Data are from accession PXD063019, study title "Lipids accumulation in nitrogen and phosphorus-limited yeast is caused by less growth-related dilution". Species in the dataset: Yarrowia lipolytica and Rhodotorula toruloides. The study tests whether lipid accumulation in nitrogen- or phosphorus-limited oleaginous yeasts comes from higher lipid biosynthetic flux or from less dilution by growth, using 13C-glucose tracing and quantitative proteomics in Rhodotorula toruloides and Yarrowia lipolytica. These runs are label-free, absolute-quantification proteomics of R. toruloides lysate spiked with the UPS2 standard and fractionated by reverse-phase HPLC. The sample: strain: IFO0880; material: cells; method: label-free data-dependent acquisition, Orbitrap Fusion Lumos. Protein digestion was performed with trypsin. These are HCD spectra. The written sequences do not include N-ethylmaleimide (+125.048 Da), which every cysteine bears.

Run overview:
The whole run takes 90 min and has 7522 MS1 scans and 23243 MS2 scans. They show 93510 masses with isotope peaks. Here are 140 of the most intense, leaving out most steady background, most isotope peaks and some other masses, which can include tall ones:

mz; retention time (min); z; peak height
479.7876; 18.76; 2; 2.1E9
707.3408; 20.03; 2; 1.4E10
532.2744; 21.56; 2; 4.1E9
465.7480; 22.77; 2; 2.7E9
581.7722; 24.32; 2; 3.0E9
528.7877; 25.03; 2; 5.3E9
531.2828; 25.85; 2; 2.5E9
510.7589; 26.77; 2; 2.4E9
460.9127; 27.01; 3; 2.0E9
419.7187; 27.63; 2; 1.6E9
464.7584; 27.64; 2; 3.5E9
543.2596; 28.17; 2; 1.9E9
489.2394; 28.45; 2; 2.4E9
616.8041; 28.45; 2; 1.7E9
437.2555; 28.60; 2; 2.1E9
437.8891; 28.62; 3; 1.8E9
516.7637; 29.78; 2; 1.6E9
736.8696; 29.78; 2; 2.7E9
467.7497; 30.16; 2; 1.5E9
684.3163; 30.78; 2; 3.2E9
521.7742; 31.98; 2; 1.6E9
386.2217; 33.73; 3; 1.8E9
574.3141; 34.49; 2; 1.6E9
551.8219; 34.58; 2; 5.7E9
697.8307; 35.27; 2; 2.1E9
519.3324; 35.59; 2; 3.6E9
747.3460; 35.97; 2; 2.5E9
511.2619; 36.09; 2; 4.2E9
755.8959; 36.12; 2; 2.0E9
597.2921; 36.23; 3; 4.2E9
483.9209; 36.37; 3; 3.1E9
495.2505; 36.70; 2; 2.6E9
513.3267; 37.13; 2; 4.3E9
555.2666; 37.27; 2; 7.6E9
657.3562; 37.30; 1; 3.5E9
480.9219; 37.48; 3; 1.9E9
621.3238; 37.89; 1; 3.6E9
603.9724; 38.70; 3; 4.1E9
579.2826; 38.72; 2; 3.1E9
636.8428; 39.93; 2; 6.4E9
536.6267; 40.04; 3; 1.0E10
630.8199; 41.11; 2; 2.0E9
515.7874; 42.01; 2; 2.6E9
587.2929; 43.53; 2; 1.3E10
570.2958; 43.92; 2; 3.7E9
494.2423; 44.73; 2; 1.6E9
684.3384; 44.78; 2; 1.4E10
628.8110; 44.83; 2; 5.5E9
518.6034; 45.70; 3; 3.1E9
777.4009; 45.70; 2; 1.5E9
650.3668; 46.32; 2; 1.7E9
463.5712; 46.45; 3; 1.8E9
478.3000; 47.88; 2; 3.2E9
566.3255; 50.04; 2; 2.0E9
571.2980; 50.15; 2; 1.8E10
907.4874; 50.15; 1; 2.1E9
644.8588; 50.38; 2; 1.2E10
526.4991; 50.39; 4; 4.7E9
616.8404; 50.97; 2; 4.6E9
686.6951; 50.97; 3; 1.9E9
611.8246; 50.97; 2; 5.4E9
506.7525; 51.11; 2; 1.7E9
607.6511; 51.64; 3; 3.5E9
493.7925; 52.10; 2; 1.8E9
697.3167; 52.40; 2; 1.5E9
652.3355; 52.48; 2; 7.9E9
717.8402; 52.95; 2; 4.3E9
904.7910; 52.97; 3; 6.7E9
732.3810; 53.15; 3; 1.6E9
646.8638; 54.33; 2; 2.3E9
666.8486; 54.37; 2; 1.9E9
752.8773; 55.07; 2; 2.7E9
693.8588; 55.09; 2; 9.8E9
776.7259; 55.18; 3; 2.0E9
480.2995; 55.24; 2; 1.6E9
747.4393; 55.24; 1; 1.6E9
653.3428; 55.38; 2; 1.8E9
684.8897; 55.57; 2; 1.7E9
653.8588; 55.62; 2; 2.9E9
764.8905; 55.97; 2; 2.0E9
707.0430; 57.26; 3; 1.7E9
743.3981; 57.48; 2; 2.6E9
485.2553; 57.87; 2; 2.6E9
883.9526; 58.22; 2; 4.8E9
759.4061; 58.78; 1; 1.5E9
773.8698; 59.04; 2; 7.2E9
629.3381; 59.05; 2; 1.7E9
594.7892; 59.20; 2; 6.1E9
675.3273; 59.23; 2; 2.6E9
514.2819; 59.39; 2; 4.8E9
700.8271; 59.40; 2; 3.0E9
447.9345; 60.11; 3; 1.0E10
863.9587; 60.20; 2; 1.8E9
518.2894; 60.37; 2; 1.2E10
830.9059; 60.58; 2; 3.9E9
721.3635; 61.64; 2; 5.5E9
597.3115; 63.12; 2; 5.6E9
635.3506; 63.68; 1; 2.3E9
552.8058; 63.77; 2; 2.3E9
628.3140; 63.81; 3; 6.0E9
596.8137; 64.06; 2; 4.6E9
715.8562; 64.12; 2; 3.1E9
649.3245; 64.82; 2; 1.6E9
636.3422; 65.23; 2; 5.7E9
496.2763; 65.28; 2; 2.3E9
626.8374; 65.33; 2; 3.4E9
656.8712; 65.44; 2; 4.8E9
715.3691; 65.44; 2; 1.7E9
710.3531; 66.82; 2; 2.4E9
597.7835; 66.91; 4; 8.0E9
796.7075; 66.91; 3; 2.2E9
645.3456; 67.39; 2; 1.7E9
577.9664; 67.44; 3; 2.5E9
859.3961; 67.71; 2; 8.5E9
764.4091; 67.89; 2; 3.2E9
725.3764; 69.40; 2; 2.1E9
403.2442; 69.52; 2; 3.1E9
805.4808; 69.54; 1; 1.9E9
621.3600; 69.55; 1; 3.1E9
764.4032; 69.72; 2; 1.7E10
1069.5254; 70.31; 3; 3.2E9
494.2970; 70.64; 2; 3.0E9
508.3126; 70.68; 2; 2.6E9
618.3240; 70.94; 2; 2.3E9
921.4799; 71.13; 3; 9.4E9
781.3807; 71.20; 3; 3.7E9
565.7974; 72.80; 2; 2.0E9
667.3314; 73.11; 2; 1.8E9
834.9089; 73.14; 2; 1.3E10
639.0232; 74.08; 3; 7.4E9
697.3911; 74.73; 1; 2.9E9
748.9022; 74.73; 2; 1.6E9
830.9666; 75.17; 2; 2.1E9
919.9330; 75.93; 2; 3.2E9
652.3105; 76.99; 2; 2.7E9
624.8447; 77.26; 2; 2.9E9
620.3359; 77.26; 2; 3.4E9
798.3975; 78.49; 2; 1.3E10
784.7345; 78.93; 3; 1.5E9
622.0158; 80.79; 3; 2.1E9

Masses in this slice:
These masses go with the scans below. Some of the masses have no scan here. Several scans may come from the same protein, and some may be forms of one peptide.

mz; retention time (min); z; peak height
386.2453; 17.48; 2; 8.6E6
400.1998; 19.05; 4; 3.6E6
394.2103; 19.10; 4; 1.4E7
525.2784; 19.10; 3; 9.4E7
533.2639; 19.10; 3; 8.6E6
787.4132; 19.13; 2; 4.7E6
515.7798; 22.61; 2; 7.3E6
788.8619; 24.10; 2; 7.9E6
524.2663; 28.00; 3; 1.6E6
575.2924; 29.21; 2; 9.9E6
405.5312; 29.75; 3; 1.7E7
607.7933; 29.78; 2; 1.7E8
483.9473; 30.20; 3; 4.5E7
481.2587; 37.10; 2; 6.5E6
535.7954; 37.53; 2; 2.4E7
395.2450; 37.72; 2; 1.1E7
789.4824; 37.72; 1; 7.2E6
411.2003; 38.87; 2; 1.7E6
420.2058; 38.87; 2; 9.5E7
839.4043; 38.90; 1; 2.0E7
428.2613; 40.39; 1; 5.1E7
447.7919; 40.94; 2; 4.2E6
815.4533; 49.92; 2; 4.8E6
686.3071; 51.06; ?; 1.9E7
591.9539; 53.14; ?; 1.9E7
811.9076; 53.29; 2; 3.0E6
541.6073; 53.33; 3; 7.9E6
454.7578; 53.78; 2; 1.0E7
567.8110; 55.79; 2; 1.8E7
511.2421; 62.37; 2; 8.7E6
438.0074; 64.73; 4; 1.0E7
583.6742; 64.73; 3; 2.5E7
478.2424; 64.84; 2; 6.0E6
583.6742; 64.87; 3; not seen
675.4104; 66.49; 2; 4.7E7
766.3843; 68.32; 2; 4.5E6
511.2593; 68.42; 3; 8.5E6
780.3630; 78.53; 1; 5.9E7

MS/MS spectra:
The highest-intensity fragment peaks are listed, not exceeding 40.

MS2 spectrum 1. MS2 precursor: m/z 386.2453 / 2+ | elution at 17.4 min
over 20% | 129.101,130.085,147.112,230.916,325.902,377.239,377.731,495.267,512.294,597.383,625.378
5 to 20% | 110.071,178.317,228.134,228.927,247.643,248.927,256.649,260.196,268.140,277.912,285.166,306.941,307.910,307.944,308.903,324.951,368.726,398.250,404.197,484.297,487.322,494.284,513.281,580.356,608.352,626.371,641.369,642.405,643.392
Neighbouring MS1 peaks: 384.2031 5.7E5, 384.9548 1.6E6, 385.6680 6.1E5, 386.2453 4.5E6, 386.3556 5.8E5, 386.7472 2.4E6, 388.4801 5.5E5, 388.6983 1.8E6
Rank 1: unassigned

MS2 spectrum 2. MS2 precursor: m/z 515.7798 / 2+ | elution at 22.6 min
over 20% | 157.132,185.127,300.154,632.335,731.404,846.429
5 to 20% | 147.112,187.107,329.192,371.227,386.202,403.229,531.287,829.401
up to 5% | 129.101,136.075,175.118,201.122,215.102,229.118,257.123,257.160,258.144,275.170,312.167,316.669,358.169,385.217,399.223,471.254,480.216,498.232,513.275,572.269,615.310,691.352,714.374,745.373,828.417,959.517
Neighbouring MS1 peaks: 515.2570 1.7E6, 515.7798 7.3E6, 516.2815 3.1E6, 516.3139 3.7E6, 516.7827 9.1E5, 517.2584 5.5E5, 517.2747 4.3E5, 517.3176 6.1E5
Rank 1: ALDVTQQQK
P(correct): 99%
Source protein: Transcription elongation factor SPT6 (FGENESH: predicted gene_3.629, A0A0K3CCM4)
Peaks accounted for: {"129.101": "y1-H2O", "147.112": "y1", "157.132": "a2", "185.127": "b2", "187.107": "int. DV-CO", "201.122": "int. VT", "215.102": "int. DV", "229.118": "int. LD", "257.123": "int. QQ", "257.160": "y2-H2O", "258.144": "y2-NH3", "275.170": "y2", "300.154": "b3", "316.669": "y5++", "358.169": "int. TQQ", "371.227": "a4", "385.217": "y3-H2O", "386.202": "y3-NH3", "399.223": "b4", "403.229": "y3", "471.254": "y8-H2O++", "513.275": "y4-H2O", "531.287": "y4", "615.310": "y5-NH3", "632.335": "y5", "714.374": "y6-NH3", "731.404": "y6", "828.417": "y7-H2O", "829.401": "y7-NH3", "846.429": "y7", "959.517": "y8"}

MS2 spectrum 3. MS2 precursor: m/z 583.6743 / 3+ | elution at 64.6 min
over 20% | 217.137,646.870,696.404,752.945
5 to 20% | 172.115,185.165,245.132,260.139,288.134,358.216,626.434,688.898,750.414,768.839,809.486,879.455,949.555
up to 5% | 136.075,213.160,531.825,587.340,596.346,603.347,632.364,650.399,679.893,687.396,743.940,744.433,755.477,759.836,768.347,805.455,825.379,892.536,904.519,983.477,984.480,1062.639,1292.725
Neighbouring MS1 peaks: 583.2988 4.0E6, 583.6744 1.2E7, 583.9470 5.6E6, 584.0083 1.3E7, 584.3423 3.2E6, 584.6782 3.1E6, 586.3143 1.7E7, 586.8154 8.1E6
Rank 1: MILVTELGHEPLLRK
P(correct): 99%
Source protein: Transcription elongation factor SPT6 (FGENESH: predicted gene_3.629, A0A0K3CCM4)
Peaks accounted for: {"185.165": "int. LV-CO", "213.160": "int. LV", "217.137": "a2", "245.132": "b2", "358.216": "b3", "531.825": "y9++", "587.340": "y10-H2O++", "596.346": "y10++", "626.434": "y5", "646.870": "y11++", "687.396": "y12-H2O++", "696.404": "y12++", "743.940": "y13-H2O++", "744.433": "y13-NH3++", "752.945": "y13++", "755.477": "y6", "809.486": "y14++", "892.536": "y7", "949.555": "y8", "1062.639": "y9", "1292.725": "y11"}

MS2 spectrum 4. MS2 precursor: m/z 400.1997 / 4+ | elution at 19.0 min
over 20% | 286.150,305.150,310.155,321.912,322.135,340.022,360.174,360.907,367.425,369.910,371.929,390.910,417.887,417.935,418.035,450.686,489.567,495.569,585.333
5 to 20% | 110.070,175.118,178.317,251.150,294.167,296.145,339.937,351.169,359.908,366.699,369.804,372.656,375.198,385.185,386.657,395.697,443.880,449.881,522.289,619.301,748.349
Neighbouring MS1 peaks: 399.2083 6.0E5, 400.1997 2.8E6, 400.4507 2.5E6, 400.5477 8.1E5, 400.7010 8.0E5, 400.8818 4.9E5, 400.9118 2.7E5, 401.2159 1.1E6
Rank 1: LHRPGGNEQPIAER with an aluminium ion in place of three protons (+23.958 Da); the site is not settled
P(correct): 35%
Source protein: glutamine--tRNA ligase (FGENESH: predicted gene_3.558, A0A0K3CGC5), if the peptide is right
Peaks accounted for: {"110.070": "imm H", "175.118": "y1", "251.150": "b2", "296.145": "y5-H2O++", "305.150": "y5++", "360.174": "y6-H2O++", "366.699": "b7++", "371.929": "y13++++", "395.697": "p-H2O++++", "449.881": "y12+++", "495.569": "y13+++"}

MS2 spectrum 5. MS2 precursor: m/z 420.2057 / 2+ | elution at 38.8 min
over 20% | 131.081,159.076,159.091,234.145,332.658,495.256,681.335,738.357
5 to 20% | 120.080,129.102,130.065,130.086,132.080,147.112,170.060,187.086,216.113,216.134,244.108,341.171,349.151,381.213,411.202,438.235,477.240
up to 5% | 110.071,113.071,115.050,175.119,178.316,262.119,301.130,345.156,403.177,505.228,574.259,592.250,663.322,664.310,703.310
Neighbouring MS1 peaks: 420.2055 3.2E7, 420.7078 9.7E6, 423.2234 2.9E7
Rank 1: TGWGGFSK
P(correct): 99%
Source protein: glutamine--tRNA ligase (FGENESH: predicted gene_3.558, A0A0K3CGC5)
Peaks accounted for: {"115.050": "int. GG", "120.080": "imm F", "129.102": "y1-H2O", "130.086": "y1-NH3", "131.081": "a2", "147.112": "y1", "159.076": "b2", "159.091": "imm W", "216.113": "int. GW-CO", "216.134": "y2-H2O", "234.145": "y2", "244.108": "int. GW", "262.119": "int. GGF", "301.130": "int. GWG", "332.658": "y6-NH3++", "341.171": "y6++", "345.156": "b3", "349.151": "int. GGFS", "381.213": "y3", "411.202": "p-H2O++", "438.235": "y4", "495.256": "y5", "663.322": "y6-H2O", "664.310": "y6-NH3", "681.335": "y6", "738.357": "y7"}

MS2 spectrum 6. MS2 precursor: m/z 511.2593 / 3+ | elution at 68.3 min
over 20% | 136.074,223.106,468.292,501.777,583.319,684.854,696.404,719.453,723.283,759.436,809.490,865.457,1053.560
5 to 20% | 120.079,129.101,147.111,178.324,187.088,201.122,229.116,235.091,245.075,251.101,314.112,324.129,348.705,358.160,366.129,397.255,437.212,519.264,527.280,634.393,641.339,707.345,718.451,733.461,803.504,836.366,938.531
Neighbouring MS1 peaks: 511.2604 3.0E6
Rank 1: YSDLDELIDAHIK
P(correct): 99%
Source protein: Transcription elongation factor SPT6 (FGENESH: predicted gene_3.629, A0A0K3CCM4)
Peaks accounted for: {"129.101": "y1-H2O", "136.074": "imm Y", "147.111": "y1", "201.122": "int. DL-CO", "223.106": "a2", "229.116": "int. DL", "245.075": "int. DE", "251.101": "b2", "324.129": "int. DAH", "348.705": "y6++", "358.160": "int. LDE", "366.129": "b3", "397.255": "y3", "437.212": "int. IDAH", "468.292": "y4", "527.280": "y9++", "583.319": "y5", "641.339": "y11++", "684.854": "y12++", "696.404": "y6", "723.283": "b6", "809.490": "y7", "836.366": "b7", "938.531": "y8", "1053.560": "y9"}

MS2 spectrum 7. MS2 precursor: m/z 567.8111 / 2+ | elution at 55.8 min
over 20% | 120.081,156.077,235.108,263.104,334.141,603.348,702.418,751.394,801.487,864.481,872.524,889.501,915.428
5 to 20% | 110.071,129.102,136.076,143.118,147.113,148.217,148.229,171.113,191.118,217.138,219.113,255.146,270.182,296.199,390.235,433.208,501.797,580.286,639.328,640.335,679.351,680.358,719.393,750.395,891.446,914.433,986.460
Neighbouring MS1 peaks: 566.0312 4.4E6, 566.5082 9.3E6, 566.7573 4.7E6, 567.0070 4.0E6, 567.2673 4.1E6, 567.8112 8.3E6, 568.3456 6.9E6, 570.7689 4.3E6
Rank 1: DFAVVNVAATK
P(correct): 99%
Source protein: Transcription elongation factor SPT6 (FGENESH: predicted gene_3.629, A0A0K3CCM4)
Peaks accounted for: {"120.081": "imm F", "129.102": "y1-H2O", "143.118": "int. AV-CO", "147.113": "y1", "171.113": "int. AV", "191.118": "int. FA-CO", "219.113": "int. FA", "235.108": "a2", "263.104": "b2", "270.182": "int. AVV", "334.141": "b3", "390.235": "y4", "433.208": "b4", "603.348": "y6", "702.418": "y7", "801.487": "y8", "872.524": "y9"}

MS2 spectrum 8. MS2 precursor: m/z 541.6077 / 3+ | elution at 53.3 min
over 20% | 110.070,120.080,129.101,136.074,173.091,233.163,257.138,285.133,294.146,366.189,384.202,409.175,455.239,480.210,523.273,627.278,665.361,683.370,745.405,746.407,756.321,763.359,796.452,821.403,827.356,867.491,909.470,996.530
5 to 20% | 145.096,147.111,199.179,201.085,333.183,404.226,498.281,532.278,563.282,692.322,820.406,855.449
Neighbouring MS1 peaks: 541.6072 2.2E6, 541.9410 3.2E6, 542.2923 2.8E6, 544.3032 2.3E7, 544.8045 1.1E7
Rank 1: KPIEQSLAEFADM[Oxidation]K
P(correct): 99%
Source protein: glutamine--tRNA ligase (FGENESH: predicted gene_3.558, A0A0K3CGC5)
Peaks accounted for: {"120.080": "imm F", "129.101": "y1-H2O", "147.111": "y1", "173.091": "int. AE-CO", "201.085": "int. AE", "294.146": "y2", "333.183": "b6-H2O++", "409.175": "y3", "480.210": "y4", "563.282": "y5-CH4SO", "627.278": "y5", "665.361": "b6-H2O", "683.370": "b6", "692.322": "y6-CH4SO", "756.321": "y6", "763.359": "y7-CH4SO", "796.452": "b7", "827.356": "y7", "867.491": "b8", "996.530": "b9"}

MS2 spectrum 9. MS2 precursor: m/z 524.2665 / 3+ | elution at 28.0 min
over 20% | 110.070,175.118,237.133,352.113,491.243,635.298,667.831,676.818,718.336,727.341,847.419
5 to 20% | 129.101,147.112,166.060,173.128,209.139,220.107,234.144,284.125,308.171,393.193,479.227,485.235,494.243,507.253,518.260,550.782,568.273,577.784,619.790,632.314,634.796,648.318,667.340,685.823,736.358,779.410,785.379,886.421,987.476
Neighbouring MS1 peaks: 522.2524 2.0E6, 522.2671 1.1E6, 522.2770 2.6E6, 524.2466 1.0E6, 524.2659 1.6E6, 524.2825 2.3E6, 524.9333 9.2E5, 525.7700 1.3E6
Rank 1: VHAYLTTHDAEVSK
P(correct): 99%
Source protein: glutamine--tRNA ligase (FGENESH: predicted gene_3.558, A0A0K3CGC5)
Peaks accounted for: {"110.070": "imm H", "129.101": "y1-H2O", "147.112": "y1", "209.139": "a2", "234.144": "y2", "237.133": "b2", "308.171": "b3", "393.193": "y7++", "485.235": "y9-H2O++", "491.243": "y13+++", "494.243": "y9++", "518.260": "p-H2O+++", "550.782": "y10++", "619.790": "b11++", "632.314": "y11++", "648.318": "y6", "667.831": "y12++", "736.358": "y13++", "785.379": "y7", "886.421": "y8", "987.476": "y9"}

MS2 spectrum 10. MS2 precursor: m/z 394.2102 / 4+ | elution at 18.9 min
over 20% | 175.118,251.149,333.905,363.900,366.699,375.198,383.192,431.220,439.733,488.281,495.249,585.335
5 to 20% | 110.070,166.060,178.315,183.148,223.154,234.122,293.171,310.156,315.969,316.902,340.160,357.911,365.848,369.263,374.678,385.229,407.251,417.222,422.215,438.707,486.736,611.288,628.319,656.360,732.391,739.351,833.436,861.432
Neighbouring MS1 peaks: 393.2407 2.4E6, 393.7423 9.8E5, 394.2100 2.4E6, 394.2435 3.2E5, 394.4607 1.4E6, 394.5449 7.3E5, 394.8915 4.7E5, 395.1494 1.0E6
Rank 1: LHRPGGNEQPIAER
P(correct): 99%
Source protein: glutamine--tRNA ligase (FGENESH: predicted gene_3.558, A0A0K3CGC5)
Peaks accounted for: {"110.070": "imm H", "175.118": "y1", "223.154": "a2", "251.149": "b2", "293.171": "y5++", "366.699": "b7++", "375.198": "y3", "407.251": "b3", "422.215": "b8-H2O++", "431.220": "b8++", "486.736": "b9-NH3++", "488.281": "y4", "495.249": "b9++", "585.335": "y5", "732.391": "b7", "833.436": "a8", "861.432": "b8"}

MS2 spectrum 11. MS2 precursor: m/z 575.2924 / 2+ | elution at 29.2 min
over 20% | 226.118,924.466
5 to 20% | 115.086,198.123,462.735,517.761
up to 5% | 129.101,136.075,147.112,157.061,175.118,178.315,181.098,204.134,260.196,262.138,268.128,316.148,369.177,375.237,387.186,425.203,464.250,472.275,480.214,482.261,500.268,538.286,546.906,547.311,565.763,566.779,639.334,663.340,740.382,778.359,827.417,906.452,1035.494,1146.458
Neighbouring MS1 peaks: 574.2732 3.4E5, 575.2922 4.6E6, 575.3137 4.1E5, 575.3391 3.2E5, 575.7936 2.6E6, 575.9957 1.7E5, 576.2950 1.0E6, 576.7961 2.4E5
Rank 1: PQPSTTLYDK
P(correct): 99%
Source protein: Armadillo-type fold (AAT19DRAFT_16480, A0A2T0A3L8)
Peaks accounted for: {"129.101": "y1-H2O", "136.075": "imm Y", "147.112": "y1", "198.123": "a2", "226.118": "b2", "262.138": "y2", "387.186": "int. PSTT", "425.203": "y3", "462.735": "y8++", "500.268": "int. PSTTL", "517.761": "y9-H2O++", "538.286": "y4", "566.779": "p-NH3++", "639.334": "y5", "740.382": "y6", "827.417": "y7", "906.452": "y8-H2O", "924.466": "y8", "1035.494": "y9-NH3"}

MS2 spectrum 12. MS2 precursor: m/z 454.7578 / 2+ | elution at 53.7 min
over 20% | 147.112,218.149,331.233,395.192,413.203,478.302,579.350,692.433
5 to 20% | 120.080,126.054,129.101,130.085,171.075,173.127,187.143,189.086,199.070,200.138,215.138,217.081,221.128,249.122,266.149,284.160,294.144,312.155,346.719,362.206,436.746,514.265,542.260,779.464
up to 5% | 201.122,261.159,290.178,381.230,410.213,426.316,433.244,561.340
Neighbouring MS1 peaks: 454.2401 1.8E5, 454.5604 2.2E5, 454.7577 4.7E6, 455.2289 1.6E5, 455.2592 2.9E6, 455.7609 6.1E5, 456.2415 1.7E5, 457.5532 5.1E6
Rank 1: ESLTFLAK
P(correct): 99%
Source protein: Armadillo-type fold (AAT19DRAFT_16480, A0A2T0A3L8)
Peaks accounted for: {"120.080": "imm F", "129.101": "y1-H2O", "130.085": "y1-NH3", "147.112": "y1", "187.143": "int. LT-CO", "189.086": "a2", "199.070": "b2-H2O", "200.138": "y2-H2O", "201.122": "y2-NH3", "215.138": "int. LT", "217.081": "b2", "218.149": "y2", "221.128": "int. TF-CO", "249.122": "int. TF", "261.159": "int. FL", "290.178": "y5++", "312.155": "b3-H2O", "331.233": "y3", "346.719": "y6++", "362.206": "int. LTF", "381.230": "y7-H2O++", "413.203": "b4-H2O", "433.244": "int. TFLA", "478.302": "y4", "561.340": "y5-H2O", "579.350": "y5", "692.433": "y6", "779.464": "y7"}

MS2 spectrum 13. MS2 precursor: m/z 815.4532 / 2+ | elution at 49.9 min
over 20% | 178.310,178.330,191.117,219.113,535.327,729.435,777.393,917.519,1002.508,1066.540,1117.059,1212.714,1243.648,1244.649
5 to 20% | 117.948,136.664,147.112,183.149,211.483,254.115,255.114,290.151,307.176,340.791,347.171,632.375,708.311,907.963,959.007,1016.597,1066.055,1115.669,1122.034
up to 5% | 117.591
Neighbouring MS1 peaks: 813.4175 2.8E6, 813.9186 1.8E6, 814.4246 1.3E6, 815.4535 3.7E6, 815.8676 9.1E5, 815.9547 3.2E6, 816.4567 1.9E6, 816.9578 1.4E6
Rank 1: AFAQPVVSTPPPPPPK
P(correct): 99%
Source protein: BY PROTMAP: gi|342319657|gb|EGU11604.1| Asparagine synthase [Rhodotorula glutinis ATCC 204091] (FGENESH: predicted gene_6.255, A0A0K3CFX4)
Peaks accounted for: {"147.112": "y1", "191.117": "a2", "219.113": "b2", "290.151": "b3", "347.171": "int. FAQ", "535.327": "y5", "632.375": "y6", "729.435": "y7", "917.519": "y9", "1016.597": "y10", "1115.669": "y11", "1212.714": "y12"}

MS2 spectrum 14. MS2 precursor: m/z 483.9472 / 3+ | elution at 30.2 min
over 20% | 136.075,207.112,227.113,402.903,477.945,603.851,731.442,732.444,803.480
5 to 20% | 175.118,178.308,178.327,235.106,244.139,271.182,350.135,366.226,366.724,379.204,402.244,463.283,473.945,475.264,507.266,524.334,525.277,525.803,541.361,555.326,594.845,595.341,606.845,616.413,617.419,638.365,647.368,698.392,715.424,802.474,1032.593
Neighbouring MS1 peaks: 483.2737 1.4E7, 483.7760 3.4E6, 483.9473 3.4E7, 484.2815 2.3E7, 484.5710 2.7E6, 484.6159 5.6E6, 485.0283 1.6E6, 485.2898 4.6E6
Rank 1: SRPPSPLSSPIRR
P(correct): 99%
Source protein: BY PROTMAP: gi|472584037|gb|EMS21653.1| L-arabinokinase [Rhodosporidium toruloides NP11] gi|647400321|emb|CDR45695.1| RHTO0S11e03422g1_1 [Rhodosporidium toruloides] (FGENESH: predicted gene_3.128, A0A0K3CF54)
Peaks accounted for: {"175.118": "y1", "227.113": "b2-NH3", "244.139": "b2", "271.182": "y4++", "402.903": "y11+++", "463.283": "y8++", "477.945": "p-H2O+++", "507.266": "b5-H2O", "524.334": "y4-NH3", "525.277": "b5", "541.361": "y4", "555.326": "y10++", "594.845": "y11-H2O++", "595.341": "y11-NH3++", "603.851": "y11++", "638.365": "b12++", "698.392": "y6-NH3", "715.424": "y6"}

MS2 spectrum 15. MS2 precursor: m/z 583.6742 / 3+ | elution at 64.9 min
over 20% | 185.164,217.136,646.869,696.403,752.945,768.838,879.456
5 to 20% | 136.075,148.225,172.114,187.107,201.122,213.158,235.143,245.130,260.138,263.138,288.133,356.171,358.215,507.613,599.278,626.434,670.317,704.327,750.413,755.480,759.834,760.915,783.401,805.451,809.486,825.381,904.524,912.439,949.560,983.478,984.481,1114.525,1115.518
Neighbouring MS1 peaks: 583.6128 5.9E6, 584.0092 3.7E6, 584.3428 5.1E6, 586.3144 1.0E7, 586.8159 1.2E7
The same precursor as scan 3 and at about the same time. Recurring here: scan 3's b3, y5, y6, y8, y11++, y12++, y13++ and y14++.
Rank 1: MILVTELGHEPLLRK
P(correct): 99%
Source protein: Transcription elongation factor SPT6 (FGENESH: predicted gene_3.629, A0A0K3CCM4)
Peaks accounted for: {"185.164": "int. LV-CO", "201.122": "int. VT", "213.158": "int. LV", "217.136": "a2", "245.130": "b2", "358.215": "b3", "626.434": "y5", "646.869": "y11++", "696.403": "y12++", "752.945": "y13++", "755.480": "y6", "809.486": "y14++", "949.560": "y8"}

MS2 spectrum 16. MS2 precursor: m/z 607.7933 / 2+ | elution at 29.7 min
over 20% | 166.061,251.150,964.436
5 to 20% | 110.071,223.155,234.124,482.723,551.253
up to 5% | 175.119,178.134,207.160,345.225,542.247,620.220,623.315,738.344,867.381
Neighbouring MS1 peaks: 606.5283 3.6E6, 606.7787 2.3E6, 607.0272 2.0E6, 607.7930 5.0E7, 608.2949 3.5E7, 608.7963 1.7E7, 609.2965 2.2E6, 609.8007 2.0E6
Rank 1: IHPEDYDVAR
P(correct): 99%
Source protein: Transcription elongation factor SPT6 (FGENESH: predicted gene_3.629, A0A0K3CCM4)
Peaks accounted for: {"110.071": "imm H", "175.119": "y1", "223.155": "a2", "251.150": "b2", "345.225": "y3", "482.723": "y8++", "542.247": "y9-H2O++", "551.253": "y9++", "620.220": "int. PEDYD", "623.315": "y5", "738.344": "y6", "867.381": "y7", "964.436": "y8"}

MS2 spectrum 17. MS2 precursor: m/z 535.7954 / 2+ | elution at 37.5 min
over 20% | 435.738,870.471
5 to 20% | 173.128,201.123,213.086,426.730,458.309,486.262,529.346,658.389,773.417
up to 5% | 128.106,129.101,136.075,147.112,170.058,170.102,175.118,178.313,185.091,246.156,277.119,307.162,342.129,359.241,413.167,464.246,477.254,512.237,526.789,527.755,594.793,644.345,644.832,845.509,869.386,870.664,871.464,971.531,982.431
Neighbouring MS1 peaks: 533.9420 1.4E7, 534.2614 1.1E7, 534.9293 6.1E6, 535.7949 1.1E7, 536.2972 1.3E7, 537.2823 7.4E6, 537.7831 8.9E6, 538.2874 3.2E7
Rank 1: VTPDEAVIAR
P(correct): 99%
Source protein: Transcription elongation factor SPT6 (FGENESH: predicted gene_3.629, A0A0K3CCM4)
Peaks accounted for: {"173.128": "a2", "175.118": "y1", "185.091": "int. PD-CO", "201.123": "b2", "213.086": "int. PD", "246.156": "y2", "342.129": "int. PDE", "359.241": "y3", "413.167": "int. PDEA", "426.730": "y8-H2O++", "435.738": "y8++", "458.309": "y4", "477.254": "y9-H2O++", "486.262": "y9++", "512.237": "int. PDEAV", "526.789": "p-H2O++", "529.346": "y5", "658.389": "y6", "773.417": "y7", "870.471": "y8"}

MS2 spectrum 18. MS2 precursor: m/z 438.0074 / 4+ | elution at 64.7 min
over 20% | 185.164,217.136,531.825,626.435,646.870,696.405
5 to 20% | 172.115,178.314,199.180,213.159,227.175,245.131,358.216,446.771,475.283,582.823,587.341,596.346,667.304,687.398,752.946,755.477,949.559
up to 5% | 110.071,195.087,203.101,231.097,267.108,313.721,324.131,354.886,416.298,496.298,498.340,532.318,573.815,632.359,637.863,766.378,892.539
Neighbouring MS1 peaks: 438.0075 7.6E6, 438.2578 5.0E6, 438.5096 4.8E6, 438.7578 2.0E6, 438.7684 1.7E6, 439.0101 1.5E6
Same neutral mass as scan 15, at another charge and at about the same time. The peaks in common include scan 15's b2, b3, y5, y6, y8, y11++, y12++ and y13++.
Rank 1: MILVTELGHEPLLRK
P(correct): 99%
Source protein: Transcription elongation factor SPT6 (FGENESH: predicted gene_3.629, A0A0K3CCM4)
Peaks accounted for: {"110.071": "imm H", "185.164": "int. LV-CO", "195.087": "int. GH", "199.180": "int. IL-CO", "203.101": "int. TE-CO", "213.159": "int. LV", "217.136": "a2", "227.175": "int. IL", "231.097": "int. TE", "245.131": "b2", "267.108": "int. HE", "313.721": "y5++", "324.131": "int. GHE", "354.886": "y9+++", "358.216": "b3", "416.298": "y3", "446.771": "y7++", "475.283": "y8++", "531.825": "y9++", "587.341": "y10-H2O++", "596.346": "y10++", "626.435": "y5", "637.863": "y11-H2O++", "646.870": "y11++", "687.398": "y12-H2O++", "696.405": "y12++", "752.946": "y13++", "755.477": "y6", "892.539": "y7", "949.559": "y8"}

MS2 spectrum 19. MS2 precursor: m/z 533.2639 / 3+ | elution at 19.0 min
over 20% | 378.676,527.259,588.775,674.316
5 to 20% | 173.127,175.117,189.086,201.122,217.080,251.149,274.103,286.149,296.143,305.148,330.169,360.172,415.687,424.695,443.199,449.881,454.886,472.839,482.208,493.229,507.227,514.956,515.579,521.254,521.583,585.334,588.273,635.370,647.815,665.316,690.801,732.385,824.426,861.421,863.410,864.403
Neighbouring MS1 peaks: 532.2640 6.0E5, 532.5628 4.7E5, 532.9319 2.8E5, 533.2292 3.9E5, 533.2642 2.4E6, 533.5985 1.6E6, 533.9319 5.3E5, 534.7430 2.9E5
Rank 1: LHRPGGNEQPIAER and an aluminium ion in place of three protons (+23.958 Da), position not fixed by the fragments
P(correct): 40%
Source protein: glutamine--tRNA ligase (FGENESH: predicted gene_3.558, A0A0K3CGC5), if the peptide is right
Peaks accounted for: {"175.117": "y1", "251.149": "b2", "286.149": "y2-H2O", "424.695": "y7-H2O++", "443.199": "b8++", "449.881": "y12+++", "482.208": "y8-NH3++", "507.227": "b9++", "527.259": "p-H2O+++", "585.334": "y5", "647.815": "b12++", "665.316": "y12-H2O++", "674.316": "y12++", "732.385": "b7"}

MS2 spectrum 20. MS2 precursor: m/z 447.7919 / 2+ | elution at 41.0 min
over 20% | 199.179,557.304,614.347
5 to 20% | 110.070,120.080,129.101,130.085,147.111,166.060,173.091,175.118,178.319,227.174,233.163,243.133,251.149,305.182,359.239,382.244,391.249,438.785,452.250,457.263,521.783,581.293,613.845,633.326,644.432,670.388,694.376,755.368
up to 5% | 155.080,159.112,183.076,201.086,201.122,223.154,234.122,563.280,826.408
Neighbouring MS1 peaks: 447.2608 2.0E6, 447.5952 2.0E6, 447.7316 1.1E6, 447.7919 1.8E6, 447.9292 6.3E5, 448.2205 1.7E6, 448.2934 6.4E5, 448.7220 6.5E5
Rank 1: LHTLVALK
P(correct): 90%
Source protein: glutamine--tRNA ligase (FGENESH: predicted gene_3.558, A0A0K3CGC5)
Peaks accounted for: {"110.070": "imm H", "129.101": "y1-H2O", "130.085": "y1-NH3", "147.111": "y1", "223.154": "a2", "251.149": "b2", "382.244": "y7-H2O++", "391.249": "y7++", "438.785": "p-H2O++", "644.432": "y6"}

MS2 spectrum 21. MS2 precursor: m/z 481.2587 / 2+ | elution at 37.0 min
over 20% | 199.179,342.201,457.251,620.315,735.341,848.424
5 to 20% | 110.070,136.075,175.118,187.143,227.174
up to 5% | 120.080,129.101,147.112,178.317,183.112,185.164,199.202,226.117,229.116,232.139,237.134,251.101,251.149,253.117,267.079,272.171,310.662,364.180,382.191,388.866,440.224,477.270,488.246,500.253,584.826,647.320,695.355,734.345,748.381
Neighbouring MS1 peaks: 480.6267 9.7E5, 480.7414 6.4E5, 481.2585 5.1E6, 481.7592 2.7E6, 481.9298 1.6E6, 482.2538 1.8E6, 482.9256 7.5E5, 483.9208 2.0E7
Rank 1: LLDYPQGR
P(correct): 99%
Source protein: Armadillo-type fold (AAT19DRAFT_16480, A0A2T0A3L8)
Peaks accounted for: {"136.075": "imm Y", "175.118": "y1", "199.179": "a2", "226.117": "int. PQ", "227.174": "b2", "229.116": "int. LD", "232.139": "y2", "310.662": "y5++", "342.201": "b3", "440.224": "y4-NH3", "457.251": "y4", "620.315": "y5", "735.341": "y6", "848.424": "y7"}

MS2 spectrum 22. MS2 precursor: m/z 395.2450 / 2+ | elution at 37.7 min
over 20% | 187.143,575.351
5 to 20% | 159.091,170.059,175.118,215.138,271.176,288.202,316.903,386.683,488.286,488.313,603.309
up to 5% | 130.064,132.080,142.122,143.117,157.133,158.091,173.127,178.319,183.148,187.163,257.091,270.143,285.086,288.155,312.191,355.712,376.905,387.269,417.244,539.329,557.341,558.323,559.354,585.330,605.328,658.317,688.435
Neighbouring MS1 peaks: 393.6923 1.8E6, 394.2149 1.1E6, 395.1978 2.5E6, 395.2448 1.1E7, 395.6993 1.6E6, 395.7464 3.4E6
Rank 1: TLSTVLR
P(correct): 99%
Source protein: Armadillo-type fold (AAT19DRAFT_16480, A0A2T0A3L8)
Peaks accounted for: {"158.091": "y1-NH3", "175.118": "y1", "187.143": "a2", "215.138": "b2", "270.143": "int. STV-H2O", "271.176": "y2-NH3", "288.155": "int. STV", "288.202": "y2", "387.269": "y3", "488.313": "y4", "557.341": "y5-H2O", "558.323": "y5-NH3", "575.351": "y5", "688.435": "y6"}

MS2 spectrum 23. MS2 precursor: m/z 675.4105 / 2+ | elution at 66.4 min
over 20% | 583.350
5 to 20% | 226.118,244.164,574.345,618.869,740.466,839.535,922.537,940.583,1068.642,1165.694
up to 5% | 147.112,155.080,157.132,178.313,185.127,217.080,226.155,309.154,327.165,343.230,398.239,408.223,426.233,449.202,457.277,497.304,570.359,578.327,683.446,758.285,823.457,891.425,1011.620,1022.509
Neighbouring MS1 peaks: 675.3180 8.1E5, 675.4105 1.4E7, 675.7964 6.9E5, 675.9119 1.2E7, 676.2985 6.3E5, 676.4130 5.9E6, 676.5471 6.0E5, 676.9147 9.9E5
Rank 1: LAPGATVGLLNVPK
P(correct): 99%
Source protein: glutamine--tRNA ligase (FGENESH: predicted gene_3.558, A0A0K3CGC5)
Peaks accounted for: {"147.112": "y1", "155.080": "int. PG", "157.132": "a2", "185.127": "b2", "226.118": "int. APG", "226.155": "y2-H2O", "244.164": "y2", "327.165": "int. PGAT", "343.230": "y3", "398.239": "int. GLLN", "426.233": "int. PGATV", "457.277": "y4", "497.304": "y10-H2O++", "570.359": "y5", "574.345": "y12-H2O++", "583.350": "y12++", "618.869": "y13++", "683.446": "y6", "740.466": "y7", "839.535": "y8", "940.583": "y9", "1011.620": "y10", "1068.642": "y11", "1165.694": "y12"}

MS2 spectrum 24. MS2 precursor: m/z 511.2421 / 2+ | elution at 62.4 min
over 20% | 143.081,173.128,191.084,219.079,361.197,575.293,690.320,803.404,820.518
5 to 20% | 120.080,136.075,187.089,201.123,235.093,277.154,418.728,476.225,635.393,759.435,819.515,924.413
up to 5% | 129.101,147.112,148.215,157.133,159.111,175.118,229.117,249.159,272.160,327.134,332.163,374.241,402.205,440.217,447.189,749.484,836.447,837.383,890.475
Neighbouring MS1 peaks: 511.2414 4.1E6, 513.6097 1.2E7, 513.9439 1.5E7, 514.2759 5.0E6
Rank 1: SMLDVDWR
P(correct): 99%
Source protein: BY PROTMAP: gi|472584852|gb|EMS22427.1| guanine nucleotide exchange factor Vps9 [Rhodosporidium toruloides NP11] (FGENESH: predicted gene_18.45, A0A0K3CRA5)
Peaks accounted for: {"175.118": "y1", "191.084": "a2", "201.123": "int. LD-CO", "219.079": "b2", "229.117": "int. LD", "332.163": "b3", "361.197": "y2", "402.205": "y6++", "447.189": "b4", "476.225": "y3", "575.293": "y4", "690.320": "y5", "803.404": "y6"}

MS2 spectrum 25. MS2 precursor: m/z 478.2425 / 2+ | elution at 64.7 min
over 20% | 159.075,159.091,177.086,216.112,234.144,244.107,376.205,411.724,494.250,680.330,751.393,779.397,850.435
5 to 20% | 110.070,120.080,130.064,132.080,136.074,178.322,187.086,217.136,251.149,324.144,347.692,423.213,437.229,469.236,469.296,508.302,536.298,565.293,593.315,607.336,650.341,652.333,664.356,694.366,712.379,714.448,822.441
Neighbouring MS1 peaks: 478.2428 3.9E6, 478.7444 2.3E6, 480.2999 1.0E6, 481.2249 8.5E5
Rank 1: GWIHWVAS
P(correct): 95%
Source protein: glutamine--tRNA ligase (FGENESH: predicted gene_3.558, A0A0K3CGC5)
Peaks accounted for: {"110.070": "imm H", "159.075": "y2-H2O", "159.091": "imm W", "177.086": "y2", "216.112": "a2", "244.107": "b2", "251.149": "int. IH", "324.144": "int. HW", "423.213": "int. HWV", "437.229": "int. WIH", "469.236": "p-H2O++", "494.250": "b4", "536.298": "int. IHWV", "652.333": "a5", "680.330": "b5", "694.366": "y6-H2O", "712.379": "y6", "779.397": "b6", "822.441": "a7", "850.435": "b7"}

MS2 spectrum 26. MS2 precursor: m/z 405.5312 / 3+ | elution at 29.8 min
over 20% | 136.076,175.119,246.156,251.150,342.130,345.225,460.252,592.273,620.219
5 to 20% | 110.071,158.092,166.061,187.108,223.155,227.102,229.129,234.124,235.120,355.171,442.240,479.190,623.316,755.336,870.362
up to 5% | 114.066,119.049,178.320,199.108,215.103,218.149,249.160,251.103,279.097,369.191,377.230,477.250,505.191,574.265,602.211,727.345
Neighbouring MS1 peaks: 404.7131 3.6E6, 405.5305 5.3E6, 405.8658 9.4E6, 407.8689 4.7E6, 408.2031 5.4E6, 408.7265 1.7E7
Same neutral mass as scan 16, at another charge and at about the same time. Shared peaks include that scan's b2, y1, y3 and y5.
Rank 1: IHPEDYDVAR
P(correct): 99%
Source protein: Transcription elongation factor SPT6 (FGENESH: predicted gene_3.629, A0A0K3CCM4)
Peaks accounted for: {"110.071": "imm H", "136.076": "imm Y", "158.092": "y1-NH3", "175.119": "y1", "187.108": "int. DV-CO", "199.108": "int. PE-CO", "215.103": "int. DV", "223.155": "a2", "227.102": "int. PE", "229.129": "y2-NH3", "235.120": "int. HP", "246.156": "y2", "251.103": "int. DY-CO", "251.150": "b2", "279.097": "int. DY", "342.130": "int. PED", "345.225": "y3", "442.240": "y4-H2O", "460.252": "y4", "477.250": "b4", "479.190": "int. HPED", "505.191": "int. PEDY", "574.265": "b5-H2O", "592.273": "b5", "620.219": "int. PEDYD", "623.316": "y5", "727.345": "a6", "755.336": "b6", "870.362": "b7"}

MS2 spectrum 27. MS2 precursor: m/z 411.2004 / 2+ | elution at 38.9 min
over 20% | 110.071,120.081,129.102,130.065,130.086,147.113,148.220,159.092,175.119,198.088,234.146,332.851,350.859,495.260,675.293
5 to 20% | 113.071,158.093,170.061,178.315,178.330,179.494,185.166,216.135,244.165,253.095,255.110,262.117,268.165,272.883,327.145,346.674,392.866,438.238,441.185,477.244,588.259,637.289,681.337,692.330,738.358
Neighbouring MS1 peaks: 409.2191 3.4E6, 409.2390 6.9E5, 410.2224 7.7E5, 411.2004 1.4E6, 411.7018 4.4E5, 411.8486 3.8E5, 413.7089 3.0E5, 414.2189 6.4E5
Compared with scan 5, the neutral mass is about 18.01 Da lighter. Recurring here: scan 5's y1, y2, y4, y5, y6 and y7. Shifted by that mass: scan 5's b3 to 327.145.
Rank 1: T[Dehydrated]GWGGFSK
P(correct): 90%
Source protein: glutamine--tRNA ligase (FGENESH: predicted gene_3.558, A0A0K3CGC5)
Peaks accounted for: {"113.071": "a2", "120.081": "imm F", "129.102": "y1-H2O", "130.086": "y1-NH3", "147.113": "y1", "159.092": "imm W", "216.135": "y2-H2O", "234.146": "y2", "262.117": "int. GGF", "327.145": "b3", "438.238": "y4", "441.185": "b5", "477.244": "y5-H2O", "495.260": "y5", "588.259": "b6", "675.293": "b7", "681.337": "y6", "738.358": "y7"}

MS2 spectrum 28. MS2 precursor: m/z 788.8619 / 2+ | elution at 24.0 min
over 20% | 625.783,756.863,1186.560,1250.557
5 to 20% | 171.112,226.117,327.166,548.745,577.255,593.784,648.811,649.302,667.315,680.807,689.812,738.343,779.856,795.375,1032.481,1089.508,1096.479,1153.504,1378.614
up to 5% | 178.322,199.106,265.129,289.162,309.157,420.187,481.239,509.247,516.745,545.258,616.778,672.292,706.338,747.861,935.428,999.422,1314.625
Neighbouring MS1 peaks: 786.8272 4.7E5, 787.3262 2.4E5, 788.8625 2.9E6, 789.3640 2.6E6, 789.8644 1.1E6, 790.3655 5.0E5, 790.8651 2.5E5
Rank 1: TPQPGPGM[Oxidation]GAGTGYGGR
P(correct): 99%
Source protein: Transcription elongation factor SPT6 (FGENESH: predicted gene_3.629, A0A0K3CCM4)
Peaks accounted for: {"171.112": "a2", "199.106": "b2", "226.117": "int. PQ", "289.162": "y3", "309.157": "b3-H2O", "327.166": "b3", "481.239": "b5", "509.247": "y5", "516.745": "y12-CH4SO++", "545.258": "y13-CH4SO++", "548.745": "y12++", "577.255": "y13++", "593.784": "y14-CH4SO++", "616.778": "y14-H2O++", "625.783": "y14++", "649.302": "y7-H2O", "667.315": "y7", "680.807": "y15-H2O++", "689.812": "y15++", "756.863": "p-CH4SO++", "779.856": "p-H2O++", "795.375": "y9", "935.428": "y11-CH4SO", "999.422": "y11", "1032.481": "y12-CH4SO", "1089.508": "y13-CH4SO", "1096.479": "y12", "1153.504": "y13", "1186.560": "y14-CH4SO", "1250.557": "y14", "1314.625": "y15-CH4SO", "1378.614": "y15"}

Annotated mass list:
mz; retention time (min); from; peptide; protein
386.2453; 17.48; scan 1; unknown; -
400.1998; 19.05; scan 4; LHRPGGNEQPIAER with an aluminium ion in place of three protons (+23.958 Da) (unlocalised) (only a guess); glutamine--tRNA ligase (A0A0K3CGC5), if the peptide is right
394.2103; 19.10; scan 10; LHRPGGNEQPIAER; glutamine--tRNA ligase (A0A0K3CGC5)
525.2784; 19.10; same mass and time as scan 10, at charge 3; LHRPGGNEQPIAER; glutamine--tRNA ligase (A0A0K3CGC5)
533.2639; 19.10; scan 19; LHRPGGNEQPIAER with an aluminium ion in place of three protons (+23.958 Da); the site is not settled (only a guess); glutamine--tRNA ligase (A0A0K3CGC5), if the peptide is right
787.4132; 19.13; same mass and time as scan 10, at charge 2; LHRPGGNEQPIAER; glutamine--tRNA ligase (A0A0K3CGC5)
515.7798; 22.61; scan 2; ALDVTQQQK; Transcription elongation factor SPT6 (A0A0K3CCM4)
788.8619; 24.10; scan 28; TPQPGPGM[Oxidation]GAGTGYGGR; Transcription elongation factor SPT6 (A0A0K3CCM4)
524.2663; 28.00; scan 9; VHAYLTTHDAEVSK; glutamine--tRNA ligase (A0A0K3CGC5)
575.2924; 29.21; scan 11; PQPSTTLYDK; Armadillo-type fold (A0A2T0A3L8)
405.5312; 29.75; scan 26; IHPEDYDVAR; Transcription elongation factor SPT6 (A0A0K3CCM4)
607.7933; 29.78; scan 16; IHPEDYDVAR; Transcription elongation factor SPT6 (A0A0K3CCM4)
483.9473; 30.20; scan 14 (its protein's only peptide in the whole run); SRPPSPLSSPIRR; BY PROTMAP: gi|472584037|gb|EMS21653.1| L-arabinokinase [Rhodosporidium toruloides NP11] gi|647400321|emb|CDR45695.1| RHTO0S11e03422g1_1 [Rhodosporidium toruloides] (A0A0K3CF54) (rests on one peptide)
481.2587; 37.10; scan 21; LLDYPQGR; Armadillo-type fold (A0A2T0A3L8)
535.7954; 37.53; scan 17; VTPDEAVIAR; Transcription elongation factor SPT6 (A0A0K3CCM4)
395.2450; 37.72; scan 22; TLSTVLR; Armadillo-type fold (A0A2T0A3L8)
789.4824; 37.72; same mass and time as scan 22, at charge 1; TLSTVLR; Armadillo-type fold (A0A2T0A3L8)
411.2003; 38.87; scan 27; T[Dehydrated]GWGGFSK; glutamine--tRNA ligase (A0A0K3CGC5)
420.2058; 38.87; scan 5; TGWGGFSK; glutamine--tRNA ligase (A0A0K3CGC5)
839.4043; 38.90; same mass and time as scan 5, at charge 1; TGWGGFSK; glutamine--tRNA ligase (A0A0K3CGC5)
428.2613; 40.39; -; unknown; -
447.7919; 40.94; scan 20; LHTLVALK; glutamine--tRNA ligase (A0A0K3CGC5)
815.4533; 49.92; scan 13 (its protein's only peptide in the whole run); AFAQPVVSTPPPPPPK; BY PROTMAP: gi|342319657|gb|EGU11604.1| Asparagine synthase [Rhodotorula glutinis ATCC 204091] (A0A0K3CFX4) (rests on one peptide)
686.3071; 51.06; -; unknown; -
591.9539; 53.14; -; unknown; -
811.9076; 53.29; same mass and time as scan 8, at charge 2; KPIEQSLAEFADM[Oxidation]K; glutamine--tRNA ligase (A0A0K3CGC5)
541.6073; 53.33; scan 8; KPIEQSLAEFADM[Oxidation]K; glutamine--tRNA ligase (A0A0K3CGC5)
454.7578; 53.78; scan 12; ESLTFLAK; Armadillo-type fold (A0A2T0A3L8)
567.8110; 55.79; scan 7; DFAVVNVAATK; Transcription elongation factor SPT6 (A0A0K3CCM4)
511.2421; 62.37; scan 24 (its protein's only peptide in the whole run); SMLDVDWR; BY PROTMAP: gi|472584852|gb|EMS22427.1| guanine nucleotide exchange factor Vps9 [Rhodosporidium toruloides NP11] (A0A0K3CRA5) (rests on one peptide)
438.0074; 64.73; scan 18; MILVTELGHEPLLRK; Transcription elongation factor SPT6 (A0A0K3CCM4)
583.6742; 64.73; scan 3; MILVTELGHEPLLRK; Transcription elongation factor SPT6 (A0A0K3CCM4)
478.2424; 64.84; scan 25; GWIHWVAS; glutamine--tRNA ligase (A0A0K3CGC5)
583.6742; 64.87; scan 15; MILVTELGHEPLLRK; Transcription elongation factor SPT6 (A0A0K3CCM4)
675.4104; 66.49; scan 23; LAPGATVGLLNVPK; glutamine--tRNA ligase (A0A0K3CGC5)
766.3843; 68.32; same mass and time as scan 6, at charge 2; YSDLDELIDAHIK; Transcription elongation factor SPT6 (A0A0K3CCM4)
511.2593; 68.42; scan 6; YSDLDELIDAHIK; Transcription elongation factor SPT6 (A0A0K3CCM4)
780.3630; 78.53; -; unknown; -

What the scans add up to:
- Scans 2, 3, 6, 7, 15, 16, 17, 18, 26 and 28: 7 peptides of Transcription elongation factor SPT6 (FGENESH: predicted gene_3.629, A0A0K3CCM4). These scans cover residues 522-530, 566-580, 588-598, 1041-1050, 1159-1168, 1338-1350 and 1511-1527 of its 1558 residues.
- Scans 5, 8, 9, 10, 20, 23, 25 and 27: 7 peptides of glutamine--tRNA ligase (FGENESH: predicted gene_3.558, A0A0K3CGC5). These scans cover residues 132-153, 232-245, 378-391, 519-526, 633-646 and 681-688 of its 825 residues. Scans 4 and 19 may belong here too.
- Scans 11, 12, 21 and 22: 4 peptides of Armadillo-type fold (AAT19DRAFT_16480, A0A2T0A3L8). These scans cover residues 1576-1585, 2267-2273, 2353-2360 and 2365-2372 of its 2843 residues.